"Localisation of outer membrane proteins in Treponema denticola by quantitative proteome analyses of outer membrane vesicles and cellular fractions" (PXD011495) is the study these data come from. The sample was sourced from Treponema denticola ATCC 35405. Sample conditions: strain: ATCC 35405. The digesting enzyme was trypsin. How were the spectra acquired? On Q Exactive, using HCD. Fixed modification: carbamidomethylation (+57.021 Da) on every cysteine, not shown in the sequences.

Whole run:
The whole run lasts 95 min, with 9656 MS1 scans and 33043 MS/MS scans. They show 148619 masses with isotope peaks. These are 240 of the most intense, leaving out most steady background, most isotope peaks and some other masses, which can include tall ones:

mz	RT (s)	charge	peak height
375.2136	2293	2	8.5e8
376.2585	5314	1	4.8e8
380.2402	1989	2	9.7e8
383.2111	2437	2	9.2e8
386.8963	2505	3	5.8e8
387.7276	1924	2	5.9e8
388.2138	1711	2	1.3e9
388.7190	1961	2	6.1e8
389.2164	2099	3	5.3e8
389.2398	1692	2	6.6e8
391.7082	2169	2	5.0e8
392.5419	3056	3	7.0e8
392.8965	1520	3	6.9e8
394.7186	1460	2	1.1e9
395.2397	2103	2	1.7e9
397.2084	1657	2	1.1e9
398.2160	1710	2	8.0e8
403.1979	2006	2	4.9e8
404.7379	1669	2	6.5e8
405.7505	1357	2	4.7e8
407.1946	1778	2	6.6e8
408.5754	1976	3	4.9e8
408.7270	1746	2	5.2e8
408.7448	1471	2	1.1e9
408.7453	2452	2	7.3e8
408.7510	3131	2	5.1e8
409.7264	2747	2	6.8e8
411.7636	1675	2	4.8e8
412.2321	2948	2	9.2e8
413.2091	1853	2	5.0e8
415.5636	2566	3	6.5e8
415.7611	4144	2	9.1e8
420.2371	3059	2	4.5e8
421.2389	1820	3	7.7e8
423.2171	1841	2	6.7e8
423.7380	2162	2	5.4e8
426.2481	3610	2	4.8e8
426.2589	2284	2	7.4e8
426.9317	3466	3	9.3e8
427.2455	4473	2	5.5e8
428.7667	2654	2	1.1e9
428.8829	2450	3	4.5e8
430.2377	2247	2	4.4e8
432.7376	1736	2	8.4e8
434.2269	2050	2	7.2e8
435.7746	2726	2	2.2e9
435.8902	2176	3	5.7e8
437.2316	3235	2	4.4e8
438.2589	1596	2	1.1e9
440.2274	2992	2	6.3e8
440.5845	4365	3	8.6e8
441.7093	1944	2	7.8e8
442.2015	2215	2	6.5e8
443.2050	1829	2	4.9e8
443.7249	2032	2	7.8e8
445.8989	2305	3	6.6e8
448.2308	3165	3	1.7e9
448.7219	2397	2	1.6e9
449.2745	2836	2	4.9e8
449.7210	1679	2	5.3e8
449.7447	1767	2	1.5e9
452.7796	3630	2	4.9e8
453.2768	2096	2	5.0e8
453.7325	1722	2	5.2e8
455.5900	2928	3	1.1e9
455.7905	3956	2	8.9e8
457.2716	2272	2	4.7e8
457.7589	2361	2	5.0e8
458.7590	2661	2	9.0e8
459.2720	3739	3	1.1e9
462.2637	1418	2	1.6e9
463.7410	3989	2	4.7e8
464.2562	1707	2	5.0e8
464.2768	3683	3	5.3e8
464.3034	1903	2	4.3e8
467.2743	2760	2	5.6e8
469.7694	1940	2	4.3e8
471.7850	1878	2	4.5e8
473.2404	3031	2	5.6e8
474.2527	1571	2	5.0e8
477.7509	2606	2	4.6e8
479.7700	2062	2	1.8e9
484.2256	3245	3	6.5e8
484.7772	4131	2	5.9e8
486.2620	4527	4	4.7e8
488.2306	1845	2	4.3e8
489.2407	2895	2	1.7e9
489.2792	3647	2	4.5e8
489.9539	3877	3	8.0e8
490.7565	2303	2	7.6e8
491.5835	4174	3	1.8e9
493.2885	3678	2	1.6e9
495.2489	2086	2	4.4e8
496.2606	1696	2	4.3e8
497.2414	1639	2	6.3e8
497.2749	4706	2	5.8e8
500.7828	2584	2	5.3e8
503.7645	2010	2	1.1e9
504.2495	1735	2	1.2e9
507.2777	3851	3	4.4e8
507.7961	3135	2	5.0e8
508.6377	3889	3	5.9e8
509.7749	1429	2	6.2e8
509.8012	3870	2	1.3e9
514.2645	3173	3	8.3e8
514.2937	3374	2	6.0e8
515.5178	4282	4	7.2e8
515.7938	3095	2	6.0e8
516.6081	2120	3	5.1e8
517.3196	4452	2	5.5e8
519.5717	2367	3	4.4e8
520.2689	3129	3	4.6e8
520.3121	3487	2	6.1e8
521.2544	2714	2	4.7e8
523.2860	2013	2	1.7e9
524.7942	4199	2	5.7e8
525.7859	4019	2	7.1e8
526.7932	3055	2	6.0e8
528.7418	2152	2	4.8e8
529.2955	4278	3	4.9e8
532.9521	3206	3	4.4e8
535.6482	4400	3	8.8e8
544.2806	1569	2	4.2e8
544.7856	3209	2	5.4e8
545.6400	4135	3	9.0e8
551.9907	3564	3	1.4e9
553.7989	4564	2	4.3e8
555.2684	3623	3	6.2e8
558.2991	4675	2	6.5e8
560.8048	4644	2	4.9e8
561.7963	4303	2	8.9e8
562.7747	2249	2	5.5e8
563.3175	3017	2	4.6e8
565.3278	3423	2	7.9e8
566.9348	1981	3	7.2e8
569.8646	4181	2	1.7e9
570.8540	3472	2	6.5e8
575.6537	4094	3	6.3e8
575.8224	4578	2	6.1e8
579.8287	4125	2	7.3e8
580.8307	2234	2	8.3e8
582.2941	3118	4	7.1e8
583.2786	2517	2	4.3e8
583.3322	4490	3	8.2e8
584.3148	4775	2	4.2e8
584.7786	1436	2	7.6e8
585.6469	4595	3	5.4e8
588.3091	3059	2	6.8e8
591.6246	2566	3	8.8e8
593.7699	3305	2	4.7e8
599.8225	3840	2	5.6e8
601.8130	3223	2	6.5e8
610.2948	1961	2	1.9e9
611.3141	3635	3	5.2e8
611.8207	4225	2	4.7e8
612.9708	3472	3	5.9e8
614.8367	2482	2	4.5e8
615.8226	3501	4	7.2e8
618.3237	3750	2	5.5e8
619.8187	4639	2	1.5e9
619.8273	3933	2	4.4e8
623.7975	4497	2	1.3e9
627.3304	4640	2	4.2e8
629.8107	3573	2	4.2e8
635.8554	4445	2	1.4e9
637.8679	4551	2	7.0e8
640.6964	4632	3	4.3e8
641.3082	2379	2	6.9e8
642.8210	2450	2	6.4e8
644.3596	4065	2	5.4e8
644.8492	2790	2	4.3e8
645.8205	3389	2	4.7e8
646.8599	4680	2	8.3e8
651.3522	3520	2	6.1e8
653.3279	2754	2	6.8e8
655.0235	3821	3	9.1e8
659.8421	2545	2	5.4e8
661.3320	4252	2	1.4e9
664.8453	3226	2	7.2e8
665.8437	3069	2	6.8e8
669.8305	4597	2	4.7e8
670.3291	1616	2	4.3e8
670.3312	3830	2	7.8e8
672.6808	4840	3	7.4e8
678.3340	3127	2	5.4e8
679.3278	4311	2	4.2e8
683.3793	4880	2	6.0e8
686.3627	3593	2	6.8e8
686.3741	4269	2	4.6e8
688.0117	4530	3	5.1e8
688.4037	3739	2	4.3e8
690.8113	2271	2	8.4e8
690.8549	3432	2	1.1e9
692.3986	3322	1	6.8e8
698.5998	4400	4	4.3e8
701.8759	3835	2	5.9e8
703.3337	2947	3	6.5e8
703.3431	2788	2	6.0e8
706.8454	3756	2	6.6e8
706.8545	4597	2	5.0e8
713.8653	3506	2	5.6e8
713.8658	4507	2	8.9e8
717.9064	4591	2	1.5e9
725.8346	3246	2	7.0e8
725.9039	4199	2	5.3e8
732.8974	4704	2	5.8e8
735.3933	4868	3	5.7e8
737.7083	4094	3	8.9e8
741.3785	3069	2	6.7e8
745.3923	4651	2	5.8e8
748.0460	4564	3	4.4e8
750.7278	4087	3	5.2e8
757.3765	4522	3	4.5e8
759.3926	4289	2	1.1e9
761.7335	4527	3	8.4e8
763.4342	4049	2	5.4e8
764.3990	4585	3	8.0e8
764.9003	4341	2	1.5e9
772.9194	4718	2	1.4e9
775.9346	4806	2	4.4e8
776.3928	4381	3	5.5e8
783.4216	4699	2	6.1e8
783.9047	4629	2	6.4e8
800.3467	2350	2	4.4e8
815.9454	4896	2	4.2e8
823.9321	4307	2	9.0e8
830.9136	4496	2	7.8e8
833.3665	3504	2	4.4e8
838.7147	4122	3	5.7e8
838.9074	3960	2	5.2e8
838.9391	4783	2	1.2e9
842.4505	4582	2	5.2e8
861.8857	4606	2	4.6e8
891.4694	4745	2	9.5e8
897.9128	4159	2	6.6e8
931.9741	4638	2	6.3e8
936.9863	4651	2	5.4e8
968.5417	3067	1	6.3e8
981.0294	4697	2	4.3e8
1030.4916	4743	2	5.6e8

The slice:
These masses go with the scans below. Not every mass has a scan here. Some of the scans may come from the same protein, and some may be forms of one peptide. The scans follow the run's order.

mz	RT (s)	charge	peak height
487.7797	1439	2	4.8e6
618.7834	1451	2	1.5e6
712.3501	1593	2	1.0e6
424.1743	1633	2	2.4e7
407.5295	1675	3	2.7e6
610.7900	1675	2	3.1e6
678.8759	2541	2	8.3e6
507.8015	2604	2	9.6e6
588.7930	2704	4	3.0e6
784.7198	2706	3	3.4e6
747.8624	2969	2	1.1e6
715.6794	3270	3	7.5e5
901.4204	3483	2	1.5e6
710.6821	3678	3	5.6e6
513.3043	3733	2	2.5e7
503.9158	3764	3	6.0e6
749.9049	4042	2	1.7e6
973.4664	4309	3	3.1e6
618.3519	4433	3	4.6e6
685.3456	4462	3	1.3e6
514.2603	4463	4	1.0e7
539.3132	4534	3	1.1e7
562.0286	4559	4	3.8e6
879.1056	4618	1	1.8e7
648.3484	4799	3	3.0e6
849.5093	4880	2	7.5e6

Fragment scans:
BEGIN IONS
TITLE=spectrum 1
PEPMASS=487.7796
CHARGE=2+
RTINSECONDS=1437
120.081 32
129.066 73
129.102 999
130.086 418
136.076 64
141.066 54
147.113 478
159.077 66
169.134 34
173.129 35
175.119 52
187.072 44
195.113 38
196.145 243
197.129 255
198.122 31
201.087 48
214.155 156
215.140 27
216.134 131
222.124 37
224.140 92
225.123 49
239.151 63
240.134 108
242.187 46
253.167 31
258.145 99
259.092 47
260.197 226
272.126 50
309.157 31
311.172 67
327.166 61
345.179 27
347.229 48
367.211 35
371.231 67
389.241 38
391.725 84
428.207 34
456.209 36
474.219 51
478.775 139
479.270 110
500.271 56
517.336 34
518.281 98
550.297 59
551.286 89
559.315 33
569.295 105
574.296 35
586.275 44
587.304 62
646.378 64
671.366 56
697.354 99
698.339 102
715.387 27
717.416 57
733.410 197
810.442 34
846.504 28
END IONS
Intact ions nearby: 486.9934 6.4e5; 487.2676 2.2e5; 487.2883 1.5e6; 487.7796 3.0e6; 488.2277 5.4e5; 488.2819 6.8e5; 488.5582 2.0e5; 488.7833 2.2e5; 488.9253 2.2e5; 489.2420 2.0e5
Likeliest peptide: QLSKEELK
Confidence in the match: confident, 99%
Peak identities: y1 (147.11); y2 (260.20); y3 (389.24); y4 (518.28); y5 (646.38); y6 (733.41); y6(2+) (367.21); y7 (846.50); y1-H2O (129.10); y1-NH3 (130.09); y2-H2O (242.19); y3-H2O (371.23); y4-H2O (500.27); b2-H2O (224.14); b2-NH3 (225.12); b3-H2O (311.17); b5-NH3 (569.30); b6-H2O (697.35); b6-NH3 (698.34); b7-H2O (810.44); a2 (214.16); parent-H2O(2+) (478.78); parent-NH3(2+) (479.27); internal SK-H2O (198.12); internal SK (216.13); internal KE-H2O (240.13); internal KE (258.15); internal EE (259.09); internal SKE-H2O (327.17); internal SKE (345.18); internal SKEE (474.22)

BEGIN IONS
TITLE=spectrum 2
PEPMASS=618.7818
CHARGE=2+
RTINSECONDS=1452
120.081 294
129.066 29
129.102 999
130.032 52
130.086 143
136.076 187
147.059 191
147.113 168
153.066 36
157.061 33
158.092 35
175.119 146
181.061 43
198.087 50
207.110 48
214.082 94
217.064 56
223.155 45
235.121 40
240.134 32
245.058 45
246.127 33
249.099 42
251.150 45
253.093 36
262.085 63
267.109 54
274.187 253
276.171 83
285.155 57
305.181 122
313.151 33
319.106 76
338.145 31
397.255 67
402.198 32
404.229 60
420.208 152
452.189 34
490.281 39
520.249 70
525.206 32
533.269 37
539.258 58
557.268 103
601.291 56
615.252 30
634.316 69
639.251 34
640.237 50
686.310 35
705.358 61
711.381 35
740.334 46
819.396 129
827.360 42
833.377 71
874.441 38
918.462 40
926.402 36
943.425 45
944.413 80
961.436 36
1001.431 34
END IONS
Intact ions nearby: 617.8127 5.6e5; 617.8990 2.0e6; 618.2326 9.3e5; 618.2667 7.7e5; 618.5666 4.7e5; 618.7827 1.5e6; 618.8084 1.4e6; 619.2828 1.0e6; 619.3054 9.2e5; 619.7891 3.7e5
Likeliest peptide: M[Oxidation]NTYNAEHIK
Confidence in the match: likely, 70%
Peak identities: y1 (147.11); y3 (397.26); y6 (711.38); y7 (874.44); b2 (262.09); b5 (640.24); y1-H2O (129.10); y1-NH3 (130.09); b2-CH4SO (198.09); b2-NH3 (245.06); imm. Y (136.08)

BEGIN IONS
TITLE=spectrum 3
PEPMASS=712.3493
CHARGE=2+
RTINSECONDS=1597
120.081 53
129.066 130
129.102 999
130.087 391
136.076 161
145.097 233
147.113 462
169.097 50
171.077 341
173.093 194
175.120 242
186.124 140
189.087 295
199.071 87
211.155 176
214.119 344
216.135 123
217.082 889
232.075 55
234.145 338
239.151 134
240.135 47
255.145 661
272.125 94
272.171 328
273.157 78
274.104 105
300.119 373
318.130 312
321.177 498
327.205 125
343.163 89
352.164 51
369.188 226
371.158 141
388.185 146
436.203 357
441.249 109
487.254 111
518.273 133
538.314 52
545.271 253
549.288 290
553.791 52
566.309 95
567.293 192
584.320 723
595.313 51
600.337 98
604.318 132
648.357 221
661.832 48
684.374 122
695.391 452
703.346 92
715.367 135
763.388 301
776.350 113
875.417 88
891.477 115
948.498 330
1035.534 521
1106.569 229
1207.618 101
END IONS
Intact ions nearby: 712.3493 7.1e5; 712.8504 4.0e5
Likeliest peptide: TDTASGKDVLDSSK
Confidence in the match: confident, 99%
Peak identities: y1 (147.11); y2 (234.15); y3 (321.18); y4 (436.20); y5 (549.29); y6 (648.36); y7 (763.39); y8 (891.48); y9 (948.50); y10 (1035.53); y10(2+) (518.27); y11 (1106.57); y11(2+) (553.79); y12 (1207.62); y12(2+) (604.32); y13(2+) (661.83); b2 (217.08); b3 (318.13); b8 (776.35); b9 (875.42); y1-H2O (129.10); y1-NH3 (130.09); y2-H2O (216.14); y11-NH3(2+) (545.27); y12-H2O(2+) (595.31); b2-H2O (199.07); b3-H2O (300.12); b4-H2O (371.16); a2 (189.09); parent-H2O(2+) (703.35); internal TA-CO (145.10); internal TA (173.09); internal GK (186.12); internal SGK-H2O (255.15); internal SGK (273.16); internal SGKD (388.19)

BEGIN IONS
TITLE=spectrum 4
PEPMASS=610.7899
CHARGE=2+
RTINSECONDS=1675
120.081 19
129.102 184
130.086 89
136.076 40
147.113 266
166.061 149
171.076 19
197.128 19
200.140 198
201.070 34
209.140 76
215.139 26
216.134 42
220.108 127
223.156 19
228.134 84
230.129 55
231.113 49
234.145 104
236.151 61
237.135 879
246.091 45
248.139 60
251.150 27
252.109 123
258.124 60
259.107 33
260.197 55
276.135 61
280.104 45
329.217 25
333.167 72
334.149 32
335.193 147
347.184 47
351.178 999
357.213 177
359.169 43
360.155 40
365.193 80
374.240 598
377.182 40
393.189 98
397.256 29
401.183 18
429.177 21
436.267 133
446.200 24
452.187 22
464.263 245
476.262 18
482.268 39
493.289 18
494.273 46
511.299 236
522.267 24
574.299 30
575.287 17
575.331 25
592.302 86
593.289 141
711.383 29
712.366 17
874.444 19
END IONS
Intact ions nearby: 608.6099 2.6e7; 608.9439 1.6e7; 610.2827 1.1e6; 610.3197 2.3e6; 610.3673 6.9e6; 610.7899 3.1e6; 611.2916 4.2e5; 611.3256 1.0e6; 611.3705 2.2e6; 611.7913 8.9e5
Likeliest peptide: MNTYNAEHIK
Confidence in the match: probable, 90%
Peak identities: y1 (147.11); y2 (260.20); y3 (397.26); y6 (711.38); y7 (874.44); b2 (246.09); y1-H2O (129.10); y1-NH3 (130.09); y6-H2O(2+) (347.18); imm. Y (136.08)

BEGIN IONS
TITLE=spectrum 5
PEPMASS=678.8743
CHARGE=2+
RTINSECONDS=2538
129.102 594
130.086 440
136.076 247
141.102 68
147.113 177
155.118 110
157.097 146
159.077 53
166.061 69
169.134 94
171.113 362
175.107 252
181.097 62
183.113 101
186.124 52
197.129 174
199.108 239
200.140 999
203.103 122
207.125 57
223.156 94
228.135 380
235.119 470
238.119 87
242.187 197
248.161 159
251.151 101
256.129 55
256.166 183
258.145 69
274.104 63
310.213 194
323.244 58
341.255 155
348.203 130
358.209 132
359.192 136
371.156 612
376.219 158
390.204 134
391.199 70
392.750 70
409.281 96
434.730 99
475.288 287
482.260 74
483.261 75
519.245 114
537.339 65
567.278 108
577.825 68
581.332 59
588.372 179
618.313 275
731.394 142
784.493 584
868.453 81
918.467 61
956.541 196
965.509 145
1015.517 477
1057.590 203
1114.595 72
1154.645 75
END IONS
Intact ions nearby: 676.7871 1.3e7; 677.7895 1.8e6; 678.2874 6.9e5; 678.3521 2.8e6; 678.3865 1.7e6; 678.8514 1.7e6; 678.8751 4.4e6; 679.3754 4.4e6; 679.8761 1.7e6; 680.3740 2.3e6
Likeliest peptide: TTPTGDPVIVQTK
Confidence in the match: confident, 99%
Peak identities: y1 (147.11); y2 (248.16); y3 (376.22); y4 (475.29); y5 (588.37); y7 (784.49); y7(2+) (392.75); y9 (956.54); y10 (1057.59); y11 (1154.65); y11(2+) (577.83); b2 (203.10); y1-H2O (129.10); y1-NH3 (130.09); y3-H2O (358.21); y3-NH3 (359.19); a2 (175.11); internal PTG-H2O (238.12); internal PTG (256.13); internal TGD (274.10); internal PVI (310.21); internal PTGD (371.16); internal PVIV (409.28); internal PVIVQ (537.34); internal PTGDPV (567.28)
Probably co-isolated: NIYPHIVENEK, 2+, precursor 678.35. Ions: b2 (228.14); b3 (391.20); y4 (519.25); y5 (618.31); y6 (731.39); y7 (868.45); y8 (965.51)

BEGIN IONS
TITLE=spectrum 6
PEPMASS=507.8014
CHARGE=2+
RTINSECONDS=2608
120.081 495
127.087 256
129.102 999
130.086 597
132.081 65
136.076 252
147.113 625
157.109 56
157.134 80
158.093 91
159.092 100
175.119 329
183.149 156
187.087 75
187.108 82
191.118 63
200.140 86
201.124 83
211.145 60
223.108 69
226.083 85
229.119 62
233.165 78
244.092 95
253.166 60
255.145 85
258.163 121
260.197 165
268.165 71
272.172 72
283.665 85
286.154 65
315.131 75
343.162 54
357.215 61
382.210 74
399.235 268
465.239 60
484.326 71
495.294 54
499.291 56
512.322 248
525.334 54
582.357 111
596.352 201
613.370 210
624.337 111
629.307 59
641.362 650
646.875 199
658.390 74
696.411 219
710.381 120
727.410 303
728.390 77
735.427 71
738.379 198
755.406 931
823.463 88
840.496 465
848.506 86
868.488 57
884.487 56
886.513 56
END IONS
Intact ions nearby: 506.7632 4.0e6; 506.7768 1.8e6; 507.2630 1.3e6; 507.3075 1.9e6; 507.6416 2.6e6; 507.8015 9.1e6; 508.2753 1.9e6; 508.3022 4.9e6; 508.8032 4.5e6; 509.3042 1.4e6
Likeliest peptide: RLELENLK
Confidence in the match: confident, 99%
Peak identities: y1 (147.11); y2 (260.20); b3 (399.24); b4 (512.32); b5 (641.36); b6 (755.41); b7 (868.49); y1-H2O (129.10); y1-NH3 (130.09); y3-NH3 (357.22); y6-NH3 (728.39); b2-NH3 (253.17); b3-NH3 (382.21); b4-NH3 (495.29); b5-NH3 (624.34); b6-NH3 (738.38); a4 (484.33); a5 (613.37); a6 (727.41); a7 (840.50); parent-NH3(2+) (499.29); internal EN-H2O (226.08); internal EN (244.09)

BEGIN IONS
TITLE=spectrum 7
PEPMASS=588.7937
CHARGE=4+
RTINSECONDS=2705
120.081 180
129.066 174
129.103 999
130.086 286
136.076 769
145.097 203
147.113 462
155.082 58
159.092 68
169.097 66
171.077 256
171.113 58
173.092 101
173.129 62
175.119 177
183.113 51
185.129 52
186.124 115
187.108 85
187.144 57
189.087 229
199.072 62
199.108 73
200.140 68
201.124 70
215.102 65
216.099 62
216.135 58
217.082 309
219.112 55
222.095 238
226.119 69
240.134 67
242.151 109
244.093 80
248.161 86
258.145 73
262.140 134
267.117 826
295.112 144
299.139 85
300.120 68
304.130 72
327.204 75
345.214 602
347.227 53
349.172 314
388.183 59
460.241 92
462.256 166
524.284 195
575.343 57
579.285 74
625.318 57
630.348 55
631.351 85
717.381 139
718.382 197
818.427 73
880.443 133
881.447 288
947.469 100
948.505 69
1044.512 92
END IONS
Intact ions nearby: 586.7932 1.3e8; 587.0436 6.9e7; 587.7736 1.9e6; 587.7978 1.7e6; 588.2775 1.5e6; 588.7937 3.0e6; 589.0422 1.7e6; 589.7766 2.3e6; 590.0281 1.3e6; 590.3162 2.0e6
Likeliest peptide: TDTASGKDVLDSSKENEIISDK
Confidence in the match: probable, 90%
Peak identities: y1 (147.11); y2 (262.14); y3 (349.17); y4 (462.26); y5 (575.34); y7 (818.43); y8 (947.47); y11(2+) (625.32); b2 (217.08); y1-H2O (129.10); y1-NH3 (130.09); b2-H2O (199.07); b3-H2O (300.12); a2 (189.09); internal ASG (216.10); internal SGKD (388.18)

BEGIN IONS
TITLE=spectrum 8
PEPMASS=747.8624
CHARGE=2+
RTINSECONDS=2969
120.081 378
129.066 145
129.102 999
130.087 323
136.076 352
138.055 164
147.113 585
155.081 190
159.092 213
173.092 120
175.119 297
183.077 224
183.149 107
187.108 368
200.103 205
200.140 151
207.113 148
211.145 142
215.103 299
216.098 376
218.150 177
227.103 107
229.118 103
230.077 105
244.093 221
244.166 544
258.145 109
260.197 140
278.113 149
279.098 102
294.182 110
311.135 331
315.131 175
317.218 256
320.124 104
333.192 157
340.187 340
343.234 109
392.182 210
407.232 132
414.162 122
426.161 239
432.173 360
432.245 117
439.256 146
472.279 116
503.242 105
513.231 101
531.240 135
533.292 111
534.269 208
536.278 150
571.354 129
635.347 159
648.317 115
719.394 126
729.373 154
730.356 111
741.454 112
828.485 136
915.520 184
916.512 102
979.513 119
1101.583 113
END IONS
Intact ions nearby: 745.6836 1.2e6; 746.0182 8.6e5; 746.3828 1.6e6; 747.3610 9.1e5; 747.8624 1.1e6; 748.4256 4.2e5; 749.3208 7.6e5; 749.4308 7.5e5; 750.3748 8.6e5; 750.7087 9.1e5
Likeliest peptide: EAQDASSGIVEM[Oxidation]IK picked at isotope +1
Confidence in the match: probable, 90%
Peak identities: y1 (147.11); y2 (260.20); y3 (407.23); y4 (536.28); y5 (635.35); y9 (979.51); y1-H2O (129.10); y1-NH3 (130.09); y3-CH4SO (343.23); y4-CH4SO (472.28); y7-CH4SO (741.45); y8-CH4SO (828.49); y9-CH4SO (915.52); y11-CH4SO (1101.58); b2-H2O (183.08); b3-H2O (311.14); b4-H2O (426.16); a2 (173.09)

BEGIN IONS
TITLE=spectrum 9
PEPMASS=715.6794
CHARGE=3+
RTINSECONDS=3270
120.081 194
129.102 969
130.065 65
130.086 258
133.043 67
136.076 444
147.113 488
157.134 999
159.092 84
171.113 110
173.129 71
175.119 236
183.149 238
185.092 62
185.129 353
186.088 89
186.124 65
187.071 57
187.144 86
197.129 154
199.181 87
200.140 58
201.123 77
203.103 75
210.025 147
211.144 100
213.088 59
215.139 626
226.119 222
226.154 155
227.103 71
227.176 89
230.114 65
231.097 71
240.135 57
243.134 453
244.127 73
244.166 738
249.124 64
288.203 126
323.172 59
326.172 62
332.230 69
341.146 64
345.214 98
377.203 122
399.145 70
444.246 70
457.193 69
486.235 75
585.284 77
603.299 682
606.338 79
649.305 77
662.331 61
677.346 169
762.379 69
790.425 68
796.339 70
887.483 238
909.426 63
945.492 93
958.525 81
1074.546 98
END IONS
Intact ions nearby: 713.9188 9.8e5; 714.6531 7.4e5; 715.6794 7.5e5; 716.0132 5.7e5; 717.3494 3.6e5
Likeliest peptide: LPPQYYM[Oxidation]YDAPLSEEGKK
Confidence in the match: confident, 99%
Peak identities: y1 (147.11); y3 (332.23); y6 (677.35); y7 (790.43); y8 (887.48); y8(2+) (444.25); y9 (958.53); b2 (211.14); b6 (762.38); b7 (909.43); y1-H2O (129.10); y1-NH3 (130.09); a2 (183.15); internal PPQ (323.17); internal PPQY (486.24); internal PPQYYM[Oxidation] (796.34); imm. Y (136.08)

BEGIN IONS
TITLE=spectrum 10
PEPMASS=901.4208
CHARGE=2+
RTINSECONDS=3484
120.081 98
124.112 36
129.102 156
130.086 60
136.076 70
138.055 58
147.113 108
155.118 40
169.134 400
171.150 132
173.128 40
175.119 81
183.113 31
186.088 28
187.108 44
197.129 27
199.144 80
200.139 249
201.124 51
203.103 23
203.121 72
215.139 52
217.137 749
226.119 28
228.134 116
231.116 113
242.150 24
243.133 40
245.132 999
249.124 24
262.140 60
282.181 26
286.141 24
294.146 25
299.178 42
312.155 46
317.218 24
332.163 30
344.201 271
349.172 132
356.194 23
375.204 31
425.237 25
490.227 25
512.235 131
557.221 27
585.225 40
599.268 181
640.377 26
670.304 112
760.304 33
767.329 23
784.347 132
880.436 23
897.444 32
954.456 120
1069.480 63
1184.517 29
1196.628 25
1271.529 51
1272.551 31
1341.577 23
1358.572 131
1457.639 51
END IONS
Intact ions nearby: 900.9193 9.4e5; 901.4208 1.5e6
Likeliest peptide: unassigned

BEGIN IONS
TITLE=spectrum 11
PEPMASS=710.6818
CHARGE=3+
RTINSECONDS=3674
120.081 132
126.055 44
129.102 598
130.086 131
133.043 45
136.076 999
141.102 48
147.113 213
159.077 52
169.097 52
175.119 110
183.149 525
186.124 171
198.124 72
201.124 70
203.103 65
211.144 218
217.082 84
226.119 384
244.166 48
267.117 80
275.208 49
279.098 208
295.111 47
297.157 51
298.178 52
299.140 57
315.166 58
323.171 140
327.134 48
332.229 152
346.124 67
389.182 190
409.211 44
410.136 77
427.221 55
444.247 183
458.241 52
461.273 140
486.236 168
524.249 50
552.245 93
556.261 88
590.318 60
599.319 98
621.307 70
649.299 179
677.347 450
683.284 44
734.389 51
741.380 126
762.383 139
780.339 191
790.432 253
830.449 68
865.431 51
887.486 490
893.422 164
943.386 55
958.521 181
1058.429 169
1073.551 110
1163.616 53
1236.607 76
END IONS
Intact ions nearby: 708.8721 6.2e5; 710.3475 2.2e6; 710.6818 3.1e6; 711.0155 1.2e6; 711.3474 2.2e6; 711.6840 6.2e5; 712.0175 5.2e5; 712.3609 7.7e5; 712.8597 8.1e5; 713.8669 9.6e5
Likeliest peptide: LPPQYYMYDAPLSEEGKK picked at isotope +1
Confidence in the match: confident, 99%
Peak identities: y1 (147.11); y2 (275.21); y3 (332.23); y4 (461.27); y5 (590.32); y6 (677.35); y7 (790.43); y8 (887.49); y8(2+) (444.25); y9 (958.52); y10 (1073.55); y11 (1236.61); b2 (211.14); b5 (599.32); b6 (762.38); b7 (893.42); y1-H2O (129.10); y1-NH3 (130.09); a2 (183.15); a6 (734.39); a7 (865.43); internal AP-CO (141.10); internal AP (169.10); internal GK (186.12); internal PQ-CO (198.12); internal LS (201.12); internal SE (217.08); internal PQ (226.12); internal YM-CO (267.12); internal YD (279.10); internal YM (295.11); internal EGK-H2O (297.16); internal PLS (298.18); internal YY-CO (299.14); internal EGK (315.17); internal PPQ (323.17); internal YY (327.13); internal SEE (346.12); internal PQY (389.18); internal MYD (410.14); internal PLSE (427.22); internal PPQY (486.24); internal PQYY (552.25); internal PLSEE (556.26); internal PPQYY (649.30); internal PQYYM (683.28); internal PPQYYM (780.34); imm. Y (136.08)

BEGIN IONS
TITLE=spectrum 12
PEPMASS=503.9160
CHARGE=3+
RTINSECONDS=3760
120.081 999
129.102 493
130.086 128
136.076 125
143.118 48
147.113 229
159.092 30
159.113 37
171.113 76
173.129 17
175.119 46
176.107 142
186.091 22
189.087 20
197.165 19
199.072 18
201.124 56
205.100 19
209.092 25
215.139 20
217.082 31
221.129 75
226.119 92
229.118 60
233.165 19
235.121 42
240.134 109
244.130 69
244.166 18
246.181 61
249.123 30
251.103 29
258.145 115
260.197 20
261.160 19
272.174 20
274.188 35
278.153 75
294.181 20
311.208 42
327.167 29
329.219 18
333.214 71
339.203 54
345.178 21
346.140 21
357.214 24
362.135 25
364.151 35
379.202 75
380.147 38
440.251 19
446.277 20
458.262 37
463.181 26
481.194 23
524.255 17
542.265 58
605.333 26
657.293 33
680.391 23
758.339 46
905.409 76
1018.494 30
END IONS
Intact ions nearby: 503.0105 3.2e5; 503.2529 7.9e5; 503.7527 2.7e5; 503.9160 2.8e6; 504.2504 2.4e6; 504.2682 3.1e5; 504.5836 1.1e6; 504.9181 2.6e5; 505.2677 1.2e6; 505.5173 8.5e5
Likeliest peptide: FTDKIFTDYTMK
Confidence in the match: confident, 99%
Peak identities: y1 (147.11); y2 (278.15); y3 (379.20); y4 (542.27); y5 (657.29); y6 (758.34); y7 (905.41); y8 (1018.49); b2 (249.12); b3 (364.15); b5 (605.33); y1-H2O (129.10); y1-NH3 (130.09); y4-H2O (524.26); b3-H2O (346.14); a2 (221.13); internal TD-CO (189.09); internal TD-H2O (199.07); internal TD (217.08); internal IF-CO (233.17); internal DK (244.13); internal IF (261.16); internal TDK-H2O (327.17); internal TDK (345.18); internal DKI (357.21); internal TDY-H2O (362.14); internal TDY (380.15); internal TDKI (458.26); internal TDYT (481.19); imm. F (120.08); imm. Y (136.08)

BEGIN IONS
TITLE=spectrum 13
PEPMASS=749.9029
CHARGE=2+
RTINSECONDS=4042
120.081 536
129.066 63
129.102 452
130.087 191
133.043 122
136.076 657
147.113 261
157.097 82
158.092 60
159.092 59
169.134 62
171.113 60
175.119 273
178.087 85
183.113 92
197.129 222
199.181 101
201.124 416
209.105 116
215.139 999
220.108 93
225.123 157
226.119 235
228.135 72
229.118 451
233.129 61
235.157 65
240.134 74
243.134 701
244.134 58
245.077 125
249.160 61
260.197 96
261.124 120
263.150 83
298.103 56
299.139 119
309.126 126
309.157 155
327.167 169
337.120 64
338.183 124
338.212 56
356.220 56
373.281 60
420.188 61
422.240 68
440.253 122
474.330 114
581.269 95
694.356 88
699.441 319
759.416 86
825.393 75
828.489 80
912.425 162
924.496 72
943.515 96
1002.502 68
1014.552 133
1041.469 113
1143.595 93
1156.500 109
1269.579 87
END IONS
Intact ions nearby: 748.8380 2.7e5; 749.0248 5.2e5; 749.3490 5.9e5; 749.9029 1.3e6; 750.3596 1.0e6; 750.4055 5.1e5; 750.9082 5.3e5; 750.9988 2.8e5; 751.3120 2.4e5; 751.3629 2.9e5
Likeliest peptide: ELLEADEPQTLIK
Confidence in the match: confident, 99%
Peak identities: y1 (147.11); y2 (260.20); y3 (373.28); y4 (474.33); y6 (699.44); y7 (828.49); y8 (943.52); y9 (1014.55); y10 (1143.60); b2 (243.13); b3 (356.22); y1-H2O (129.10); y1-NH3 (130.09); b2-H2O (225.12); b3-H2O (338.21); a2 (215.14); internal PQT-H2O (309.16); internal PQT (327.17); internal PQTL (440.25)

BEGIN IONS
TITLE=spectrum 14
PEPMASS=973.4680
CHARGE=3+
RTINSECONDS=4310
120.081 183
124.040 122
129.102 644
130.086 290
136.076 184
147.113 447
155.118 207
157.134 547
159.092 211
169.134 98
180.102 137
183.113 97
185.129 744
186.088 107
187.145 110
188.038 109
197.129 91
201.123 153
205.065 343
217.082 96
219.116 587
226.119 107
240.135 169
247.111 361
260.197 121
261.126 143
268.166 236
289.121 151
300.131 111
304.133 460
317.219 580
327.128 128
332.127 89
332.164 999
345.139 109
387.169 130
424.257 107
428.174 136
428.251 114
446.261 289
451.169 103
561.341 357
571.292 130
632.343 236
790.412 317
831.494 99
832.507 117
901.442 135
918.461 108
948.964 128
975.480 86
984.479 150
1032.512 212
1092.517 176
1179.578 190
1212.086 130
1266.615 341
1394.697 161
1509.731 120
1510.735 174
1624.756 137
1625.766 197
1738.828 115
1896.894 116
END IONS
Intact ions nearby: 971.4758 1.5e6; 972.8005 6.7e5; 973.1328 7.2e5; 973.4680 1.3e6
Likeliest peptide: unidentified

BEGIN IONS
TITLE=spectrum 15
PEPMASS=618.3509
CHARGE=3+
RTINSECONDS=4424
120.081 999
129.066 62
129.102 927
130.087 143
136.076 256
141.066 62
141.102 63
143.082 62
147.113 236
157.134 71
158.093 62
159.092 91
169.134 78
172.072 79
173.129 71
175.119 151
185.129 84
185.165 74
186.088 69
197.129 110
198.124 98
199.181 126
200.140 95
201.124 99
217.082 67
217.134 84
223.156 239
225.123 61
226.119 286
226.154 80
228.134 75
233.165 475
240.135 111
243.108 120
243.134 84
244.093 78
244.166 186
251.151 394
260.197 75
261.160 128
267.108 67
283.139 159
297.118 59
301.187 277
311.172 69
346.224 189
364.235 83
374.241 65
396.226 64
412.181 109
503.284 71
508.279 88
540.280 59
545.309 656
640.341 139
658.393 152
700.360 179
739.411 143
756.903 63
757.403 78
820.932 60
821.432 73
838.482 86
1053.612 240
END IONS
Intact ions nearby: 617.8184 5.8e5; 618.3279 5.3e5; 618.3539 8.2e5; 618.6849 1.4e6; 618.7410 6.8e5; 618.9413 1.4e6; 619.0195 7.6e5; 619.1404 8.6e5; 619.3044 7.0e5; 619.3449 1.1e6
Likeliest peptide: LFPQGEKPANILPFGPK
Confidence in the match: probable, 90%
Peak identities: y1 (147.11); y2 (244.17); y3 (301.19); y5 (545.31); y6 (658.39); y10 (1053.61); b2 (261.16); y1-H2O (129.10); y1-NH3 (130.09); y2-H2O (226.15); y14-H2O(2+) (739.41); a2 (233.17); internal PQG (283.14); internal PANI (396.23); internal PQGE (412.18); internal PQGEK (540.28); imm. F (120.08)

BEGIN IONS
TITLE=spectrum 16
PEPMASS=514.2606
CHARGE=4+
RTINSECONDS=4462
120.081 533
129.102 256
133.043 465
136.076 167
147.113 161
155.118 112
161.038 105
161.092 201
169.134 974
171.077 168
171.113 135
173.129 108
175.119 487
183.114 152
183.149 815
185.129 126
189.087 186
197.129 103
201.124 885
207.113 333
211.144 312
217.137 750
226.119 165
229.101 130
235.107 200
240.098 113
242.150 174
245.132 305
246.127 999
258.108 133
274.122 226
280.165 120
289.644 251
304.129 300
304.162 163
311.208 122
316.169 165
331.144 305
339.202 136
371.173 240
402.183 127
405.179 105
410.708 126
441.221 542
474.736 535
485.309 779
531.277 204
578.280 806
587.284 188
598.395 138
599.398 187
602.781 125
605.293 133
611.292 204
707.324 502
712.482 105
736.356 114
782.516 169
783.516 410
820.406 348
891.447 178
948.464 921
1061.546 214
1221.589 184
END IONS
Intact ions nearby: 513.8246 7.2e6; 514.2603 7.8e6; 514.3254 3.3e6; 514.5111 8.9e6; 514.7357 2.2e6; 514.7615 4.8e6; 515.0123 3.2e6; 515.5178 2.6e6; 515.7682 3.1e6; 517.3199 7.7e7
Likeliest peptide: TSSFSLPICLGALEHHER
Confidence in the match: confident, 99%
Peak identities: y1 (175.12); y2 (304.16); y3 (441.22); y4 (578.28); y4(2+) (289.64); y5 (707.32); y6 (820.41); y6(2+) (410.71); y7 (891.45); y8 (948.46); y8(2+) (474.74); y9 (1061.55); y9(2+) (531.28); y10 (1221.59); y10(2+) (611.29); b2 (189.09); y10-NH3(2+) (602.78); b2-H2O (171.08); b3-H2O (258.11); b4-H2O (405.18); b6-H2O (605.29); a2 (161.09); internal LGA (242.15); internal CLG (331.14); internal PIC (371.17); internal CLGA (402.18); imm. F (120.08); imm. C(cam) (133.04)
Probably co-isolated: LMAIIPAGLK, 2+, precursor 513.82. Ions: y1 (147.11); b2 (245.13); b3 (316.17); y5 (485.31); y6 (598.40); y8 (782.52)

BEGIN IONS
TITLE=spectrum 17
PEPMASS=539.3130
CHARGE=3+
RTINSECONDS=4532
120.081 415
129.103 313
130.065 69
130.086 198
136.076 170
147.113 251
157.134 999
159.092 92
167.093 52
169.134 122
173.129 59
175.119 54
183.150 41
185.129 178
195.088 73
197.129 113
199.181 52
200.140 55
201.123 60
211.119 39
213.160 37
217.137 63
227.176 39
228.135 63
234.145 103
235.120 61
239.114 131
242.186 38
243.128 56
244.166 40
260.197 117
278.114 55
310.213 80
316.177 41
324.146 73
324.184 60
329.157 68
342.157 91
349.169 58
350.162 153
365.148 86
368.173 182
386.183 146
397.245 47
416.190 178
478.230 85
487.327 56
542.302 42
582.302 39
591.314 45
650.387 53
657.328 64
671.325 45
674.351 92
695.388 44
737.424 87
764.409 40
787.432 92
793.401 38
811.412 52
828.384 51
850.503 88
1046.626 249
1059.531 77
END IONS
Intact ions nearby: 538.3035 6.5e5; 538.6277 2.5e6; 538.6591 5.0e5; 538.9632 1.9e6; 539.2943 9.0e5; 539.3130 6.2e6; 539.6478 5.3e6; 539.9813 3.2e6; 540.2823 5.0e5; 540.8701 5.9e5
Likeliest peptide: ALFTHPVLSYNILK
Confidence in the match: confident, 99%
Peak identities: y1 (147.11); y2 (260.20); y4 (487.33); y4(2+) (244.17); y5 (650.39); y6 (737.42); y7 (850.50); y9 (1046.63); b2 (185.13); y1-H2O (129.10); y1-NH3 (130.09); y2-H2O (242.19); a2 (157.13); internal PV-CO (169.13); internal LS-CO (173.13); internal PV (197.13); internal IL-CO (199.18); internal NI-CO (200.14); internal LS (201.12); internal TH-CO (211.12); internal VL (213.16); internal IL (227.18); internal NI (228.14); internal HP (235.12); internal TH (239.11); internal YN (278.11); internal PVL (310.21); internal SYN (365.15); internal FTH-H2O (368.17); internal FTH (386.18); internal PVLS (397.25); internal LSYN (478.23); internal PVLSYN (674.35); imm. F (120.08); imm. Y (136.08)

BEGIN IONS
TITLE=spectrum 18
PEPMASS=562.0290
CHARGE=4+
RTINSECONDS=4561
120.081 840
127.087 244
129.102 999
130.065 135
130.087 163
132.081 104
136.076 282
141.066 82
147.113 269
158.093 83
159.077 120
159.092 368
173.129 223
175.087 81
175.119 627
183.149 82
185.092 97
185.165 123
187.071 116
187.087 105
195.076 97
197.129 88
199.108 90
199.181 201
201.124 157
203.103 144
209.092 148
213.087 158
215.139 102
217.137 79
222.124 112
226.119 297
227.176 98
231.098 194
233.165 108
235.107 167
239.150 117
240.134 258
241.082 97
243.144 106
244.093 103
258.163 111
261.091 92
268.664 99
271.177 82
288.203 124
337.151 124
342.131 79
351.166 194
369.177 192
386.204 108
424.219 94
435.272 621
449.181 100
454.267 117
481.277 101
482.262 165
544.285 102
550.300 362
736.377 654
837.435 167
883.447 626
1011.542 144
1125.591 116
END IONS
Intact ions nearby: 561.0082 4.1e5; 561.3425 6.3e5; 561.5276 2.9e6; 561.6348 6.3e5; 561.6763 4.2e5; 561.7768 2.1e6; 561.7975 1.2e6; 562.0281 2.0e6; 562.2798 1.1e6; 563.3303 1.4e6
Likeliest peptide: QKEIMEETENKFWDFLR picked at isotope +2
Confidence in the match: confident, 99%
Peak identities: y1 (175.12); y2 (288.20); y3 (435.27); y4 (550.30); y5 (736.38); y6 (883.45); y7 (1011.54); y8 (1125.59); b3 (386.20); y1-NH3 (158.09); y2-NH3 (271.18); b2-H2O (239.15); b2-NH3 (240.13); b2-H2O(2+) (120.08); b3-NH3 (369.18); b3-NH3(2+) (185.09); b4-H2O (481.28); b4-NH3 (482.26); internal ET-CO (203.10); internal ET-H2O (213.09); internal ET (231.10); internal NK (243.14); internal EN (244.09); internal ME (261.09); internal FWD (449.18); imm. W (159.09)

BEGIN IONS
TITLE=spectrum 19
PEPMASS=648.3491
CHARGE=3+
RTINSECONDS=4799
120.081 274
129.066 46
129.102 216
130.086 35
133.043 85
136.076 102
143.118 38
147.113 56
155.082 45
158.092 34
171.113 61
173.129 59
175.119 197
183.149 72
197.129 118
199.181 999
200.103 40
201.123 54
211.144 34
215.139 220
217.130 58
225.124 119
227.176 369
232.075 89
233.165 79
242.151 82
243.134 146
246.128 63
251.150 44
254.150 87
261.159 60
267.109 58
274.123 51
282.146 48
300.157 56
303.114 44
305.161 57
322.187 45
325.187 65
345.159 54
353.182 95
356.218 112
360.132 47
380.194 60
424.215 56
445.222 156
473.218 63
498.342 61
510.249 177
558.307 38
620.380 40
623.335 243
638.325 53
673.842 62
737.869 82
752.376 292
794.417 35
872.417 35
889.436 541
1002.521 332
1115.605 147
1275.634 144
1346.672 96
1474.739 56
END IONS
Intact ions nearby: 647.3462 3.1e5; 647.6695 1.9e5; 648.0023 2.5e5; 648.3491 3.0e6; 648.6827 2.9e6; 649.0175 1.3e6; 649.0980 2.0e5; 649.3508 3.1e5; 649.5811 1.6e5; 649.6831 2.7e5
Likeliest peptide: LIELGAACLLHEIGMFR
Confidence in the match: confident, 99%
Peak identities: y1 (175.12); y2 (322.19); y4 (510.25); y5 (623.34); y6 (752.38); y7 (889.44); y7(2+) (445.22); y8 (1002.52); y9 (1115.61); y9(2+) (558.31); y10 (1275.63); y10(2+) (638.33); y11 (1346.67); y11(2+) (673.84); y13 (1474.74); y13(2+) (737.87); y14(2+) (794.42); b2 (227.18); b3 (356.22); y1-NH3 (158.09); y2-NH3 (305.16); y7-NH3 (872.42); a2 (199.18); internal GA (129.07); internal LG-CO (143.12); internal LG (171.11); internal GAA (200.10); internal IE-CO (215.14); internal IE-H2O (225.12); internal AC (232.08); internal LGA (242.15); internal IE (243.13); internal CL-CO (246.13); internal LH (251.15); internal HE (267.11); internal CL (274.12); internal ELG-H2O (282.15); internal ELG (300.16); internal AAC (303.11); internal ACL (345.16); internal GAAC (360.13); internal LHE (380.19); imm. F (120.08); imm. C(cam) (133.04)

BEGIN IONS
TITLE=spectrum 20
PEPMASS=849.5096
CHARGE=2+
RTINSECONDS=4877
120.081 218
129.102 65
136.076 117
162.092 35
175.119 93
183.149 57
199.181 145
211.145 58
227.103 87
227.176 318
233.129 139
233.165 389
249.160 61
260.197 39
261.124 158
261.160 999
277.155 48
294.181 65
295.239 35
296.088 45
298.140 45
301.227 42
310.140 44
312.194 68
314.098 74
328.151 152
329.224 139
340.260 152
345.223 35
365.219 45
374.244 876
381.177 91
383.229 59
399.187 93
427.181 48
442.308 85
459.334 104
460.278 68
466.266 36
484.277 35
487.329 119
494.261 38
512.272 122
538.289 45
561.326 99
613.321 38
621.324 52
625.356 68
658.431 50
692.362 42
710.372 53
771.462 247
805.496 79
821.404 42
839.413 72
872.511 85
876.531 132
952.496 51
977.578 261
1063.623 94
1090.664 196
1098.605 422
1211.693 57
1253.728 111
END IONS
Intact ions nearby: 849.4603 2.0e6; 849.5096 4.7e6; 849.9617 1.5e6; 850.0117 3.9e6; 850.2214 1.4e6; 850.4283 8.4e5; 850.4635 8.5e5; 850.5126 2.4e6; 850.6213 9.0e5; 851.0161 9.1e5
Likeliest peptide: FLLLIPETPLTAELK
Confidence in the match: confident, 99%
Peak identities: y2 (260.20); y4 (460.28); y5 (561.33); y7 (771.46); y8 (872.51); y10 (1098.61); y11 (1211.69); b2 (261.16); b3 (374.24); b4 (487.33); y1-H2O (129.10); a2 (233.17); a4 (459.33); internal IP-CO (183.15); internal LL-CO (199.18); internal IP (211.15); internal PE (227.10); internal LL (227.18); internal TPL-H2O (294.18); internal PET-H2O (310.14); internal TPL (312.19); internal PET (328.15); internal LLL (340.26); internal PLTA (383.23); internal PLTAE (512.27); internal PETPL (538.29); internal PLTAEL (625.36); imm. F (120.08)

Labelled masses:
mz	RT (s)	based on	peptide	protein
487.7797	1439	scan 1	QLSKEELK	HD domain protein (Q73N99)
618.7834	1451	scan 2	M[Oxidation]NTYNAEHIK (uncertain)	HD domain protein (Q73N99), if the peptide is right
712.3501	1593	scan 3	TDTASGKDVLDSSK	HD domain protein (Q73N99)
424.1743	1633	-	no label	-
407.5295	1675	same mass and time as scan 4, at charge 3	MNTYNAEHIK	HD domain protein (Q73N99)
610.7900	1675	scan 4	MNTYNAEHIK	HD domain protein (Q73N99)
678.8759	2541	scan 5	TTPTGDPVIVQTK	HD domain protein (Q73N99)
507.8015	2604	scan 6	RLELENLK	GTP cyclohydrolase 1 type 2 homolog (Q73KL0)
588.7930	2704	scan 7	TDTASGKDVLDSSKENEIISDK	HD domain protein (Q73N99)
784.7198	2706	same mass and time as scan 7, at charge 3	TDTASGKDVLDSSKENEIISDK	HD domain protein (Q73N99)
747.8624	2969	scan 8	EAQDASSGIVEM[Oxidation]IK picked at isotope +1	HD domain protein (Q73N99)
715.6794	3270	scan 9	LPPQYYM[Oxidation]YDAPLSEEGKK	HD domain protein (Q73N99)
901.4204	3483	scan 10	no label	-
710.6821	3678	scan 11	LPPQYYMYDAPLSEEGKK picked at isotope +1	HD domain protein (Q73N99)
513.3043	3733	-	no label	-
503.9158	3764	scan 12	FTDKIFTDYTMK	HD domain protein (Q73N99)
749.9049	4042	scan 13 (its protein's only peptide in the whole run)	ELLEADEPQTLIK	pth (rests on one peptide)
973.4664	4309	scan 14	no label	-
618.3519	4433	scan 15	LFPQGEKPANILPFGPK	GTP cyclohydrolase 1 type 2 homolog (Q73KL0)
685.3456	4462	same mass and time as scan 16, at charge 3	TSSFSLPICLGALEHHER	HD domain protein (Q73N99)
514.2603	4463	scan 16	TSSFSLPICLGALEHHER	HD domain protein (Q73N99)
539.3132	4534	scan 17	ALFTHPVLSYNILK	HD domain protein (Q73N99)
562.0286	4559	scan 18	QKEIMEETENKFWDFLR picked at isotope +2	HD domain protein (Q73N99)
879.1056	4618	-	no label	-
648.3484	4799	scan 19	LIELGAACLLHEIGMFR	HD domain protein (Q73N99)
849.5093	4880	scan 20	FLLLIPETPLTAELK	HD domain protein (Q73N99)

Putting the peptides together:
- Scans 1, 3, 4, 5, 7, 8, 9, 11, 12, 16, 17, 18, 19 and 20: 13 peptides of HD domain protein (TDE_1256, Q73N99). These scans cover residues 1-10, 25-39, 64-85, 89-117, 183-249, 288-301, 357-369 and 378-385 of its 392 residues. Scan 2 may belong here too.
- Scans 6 and 15: 2 peptides of GTP cyclohydrolase 1 type 2 homolog (TDE_2208, Q73KL0). These scans cover residues 117-124 and 159-175 of its 259 residues.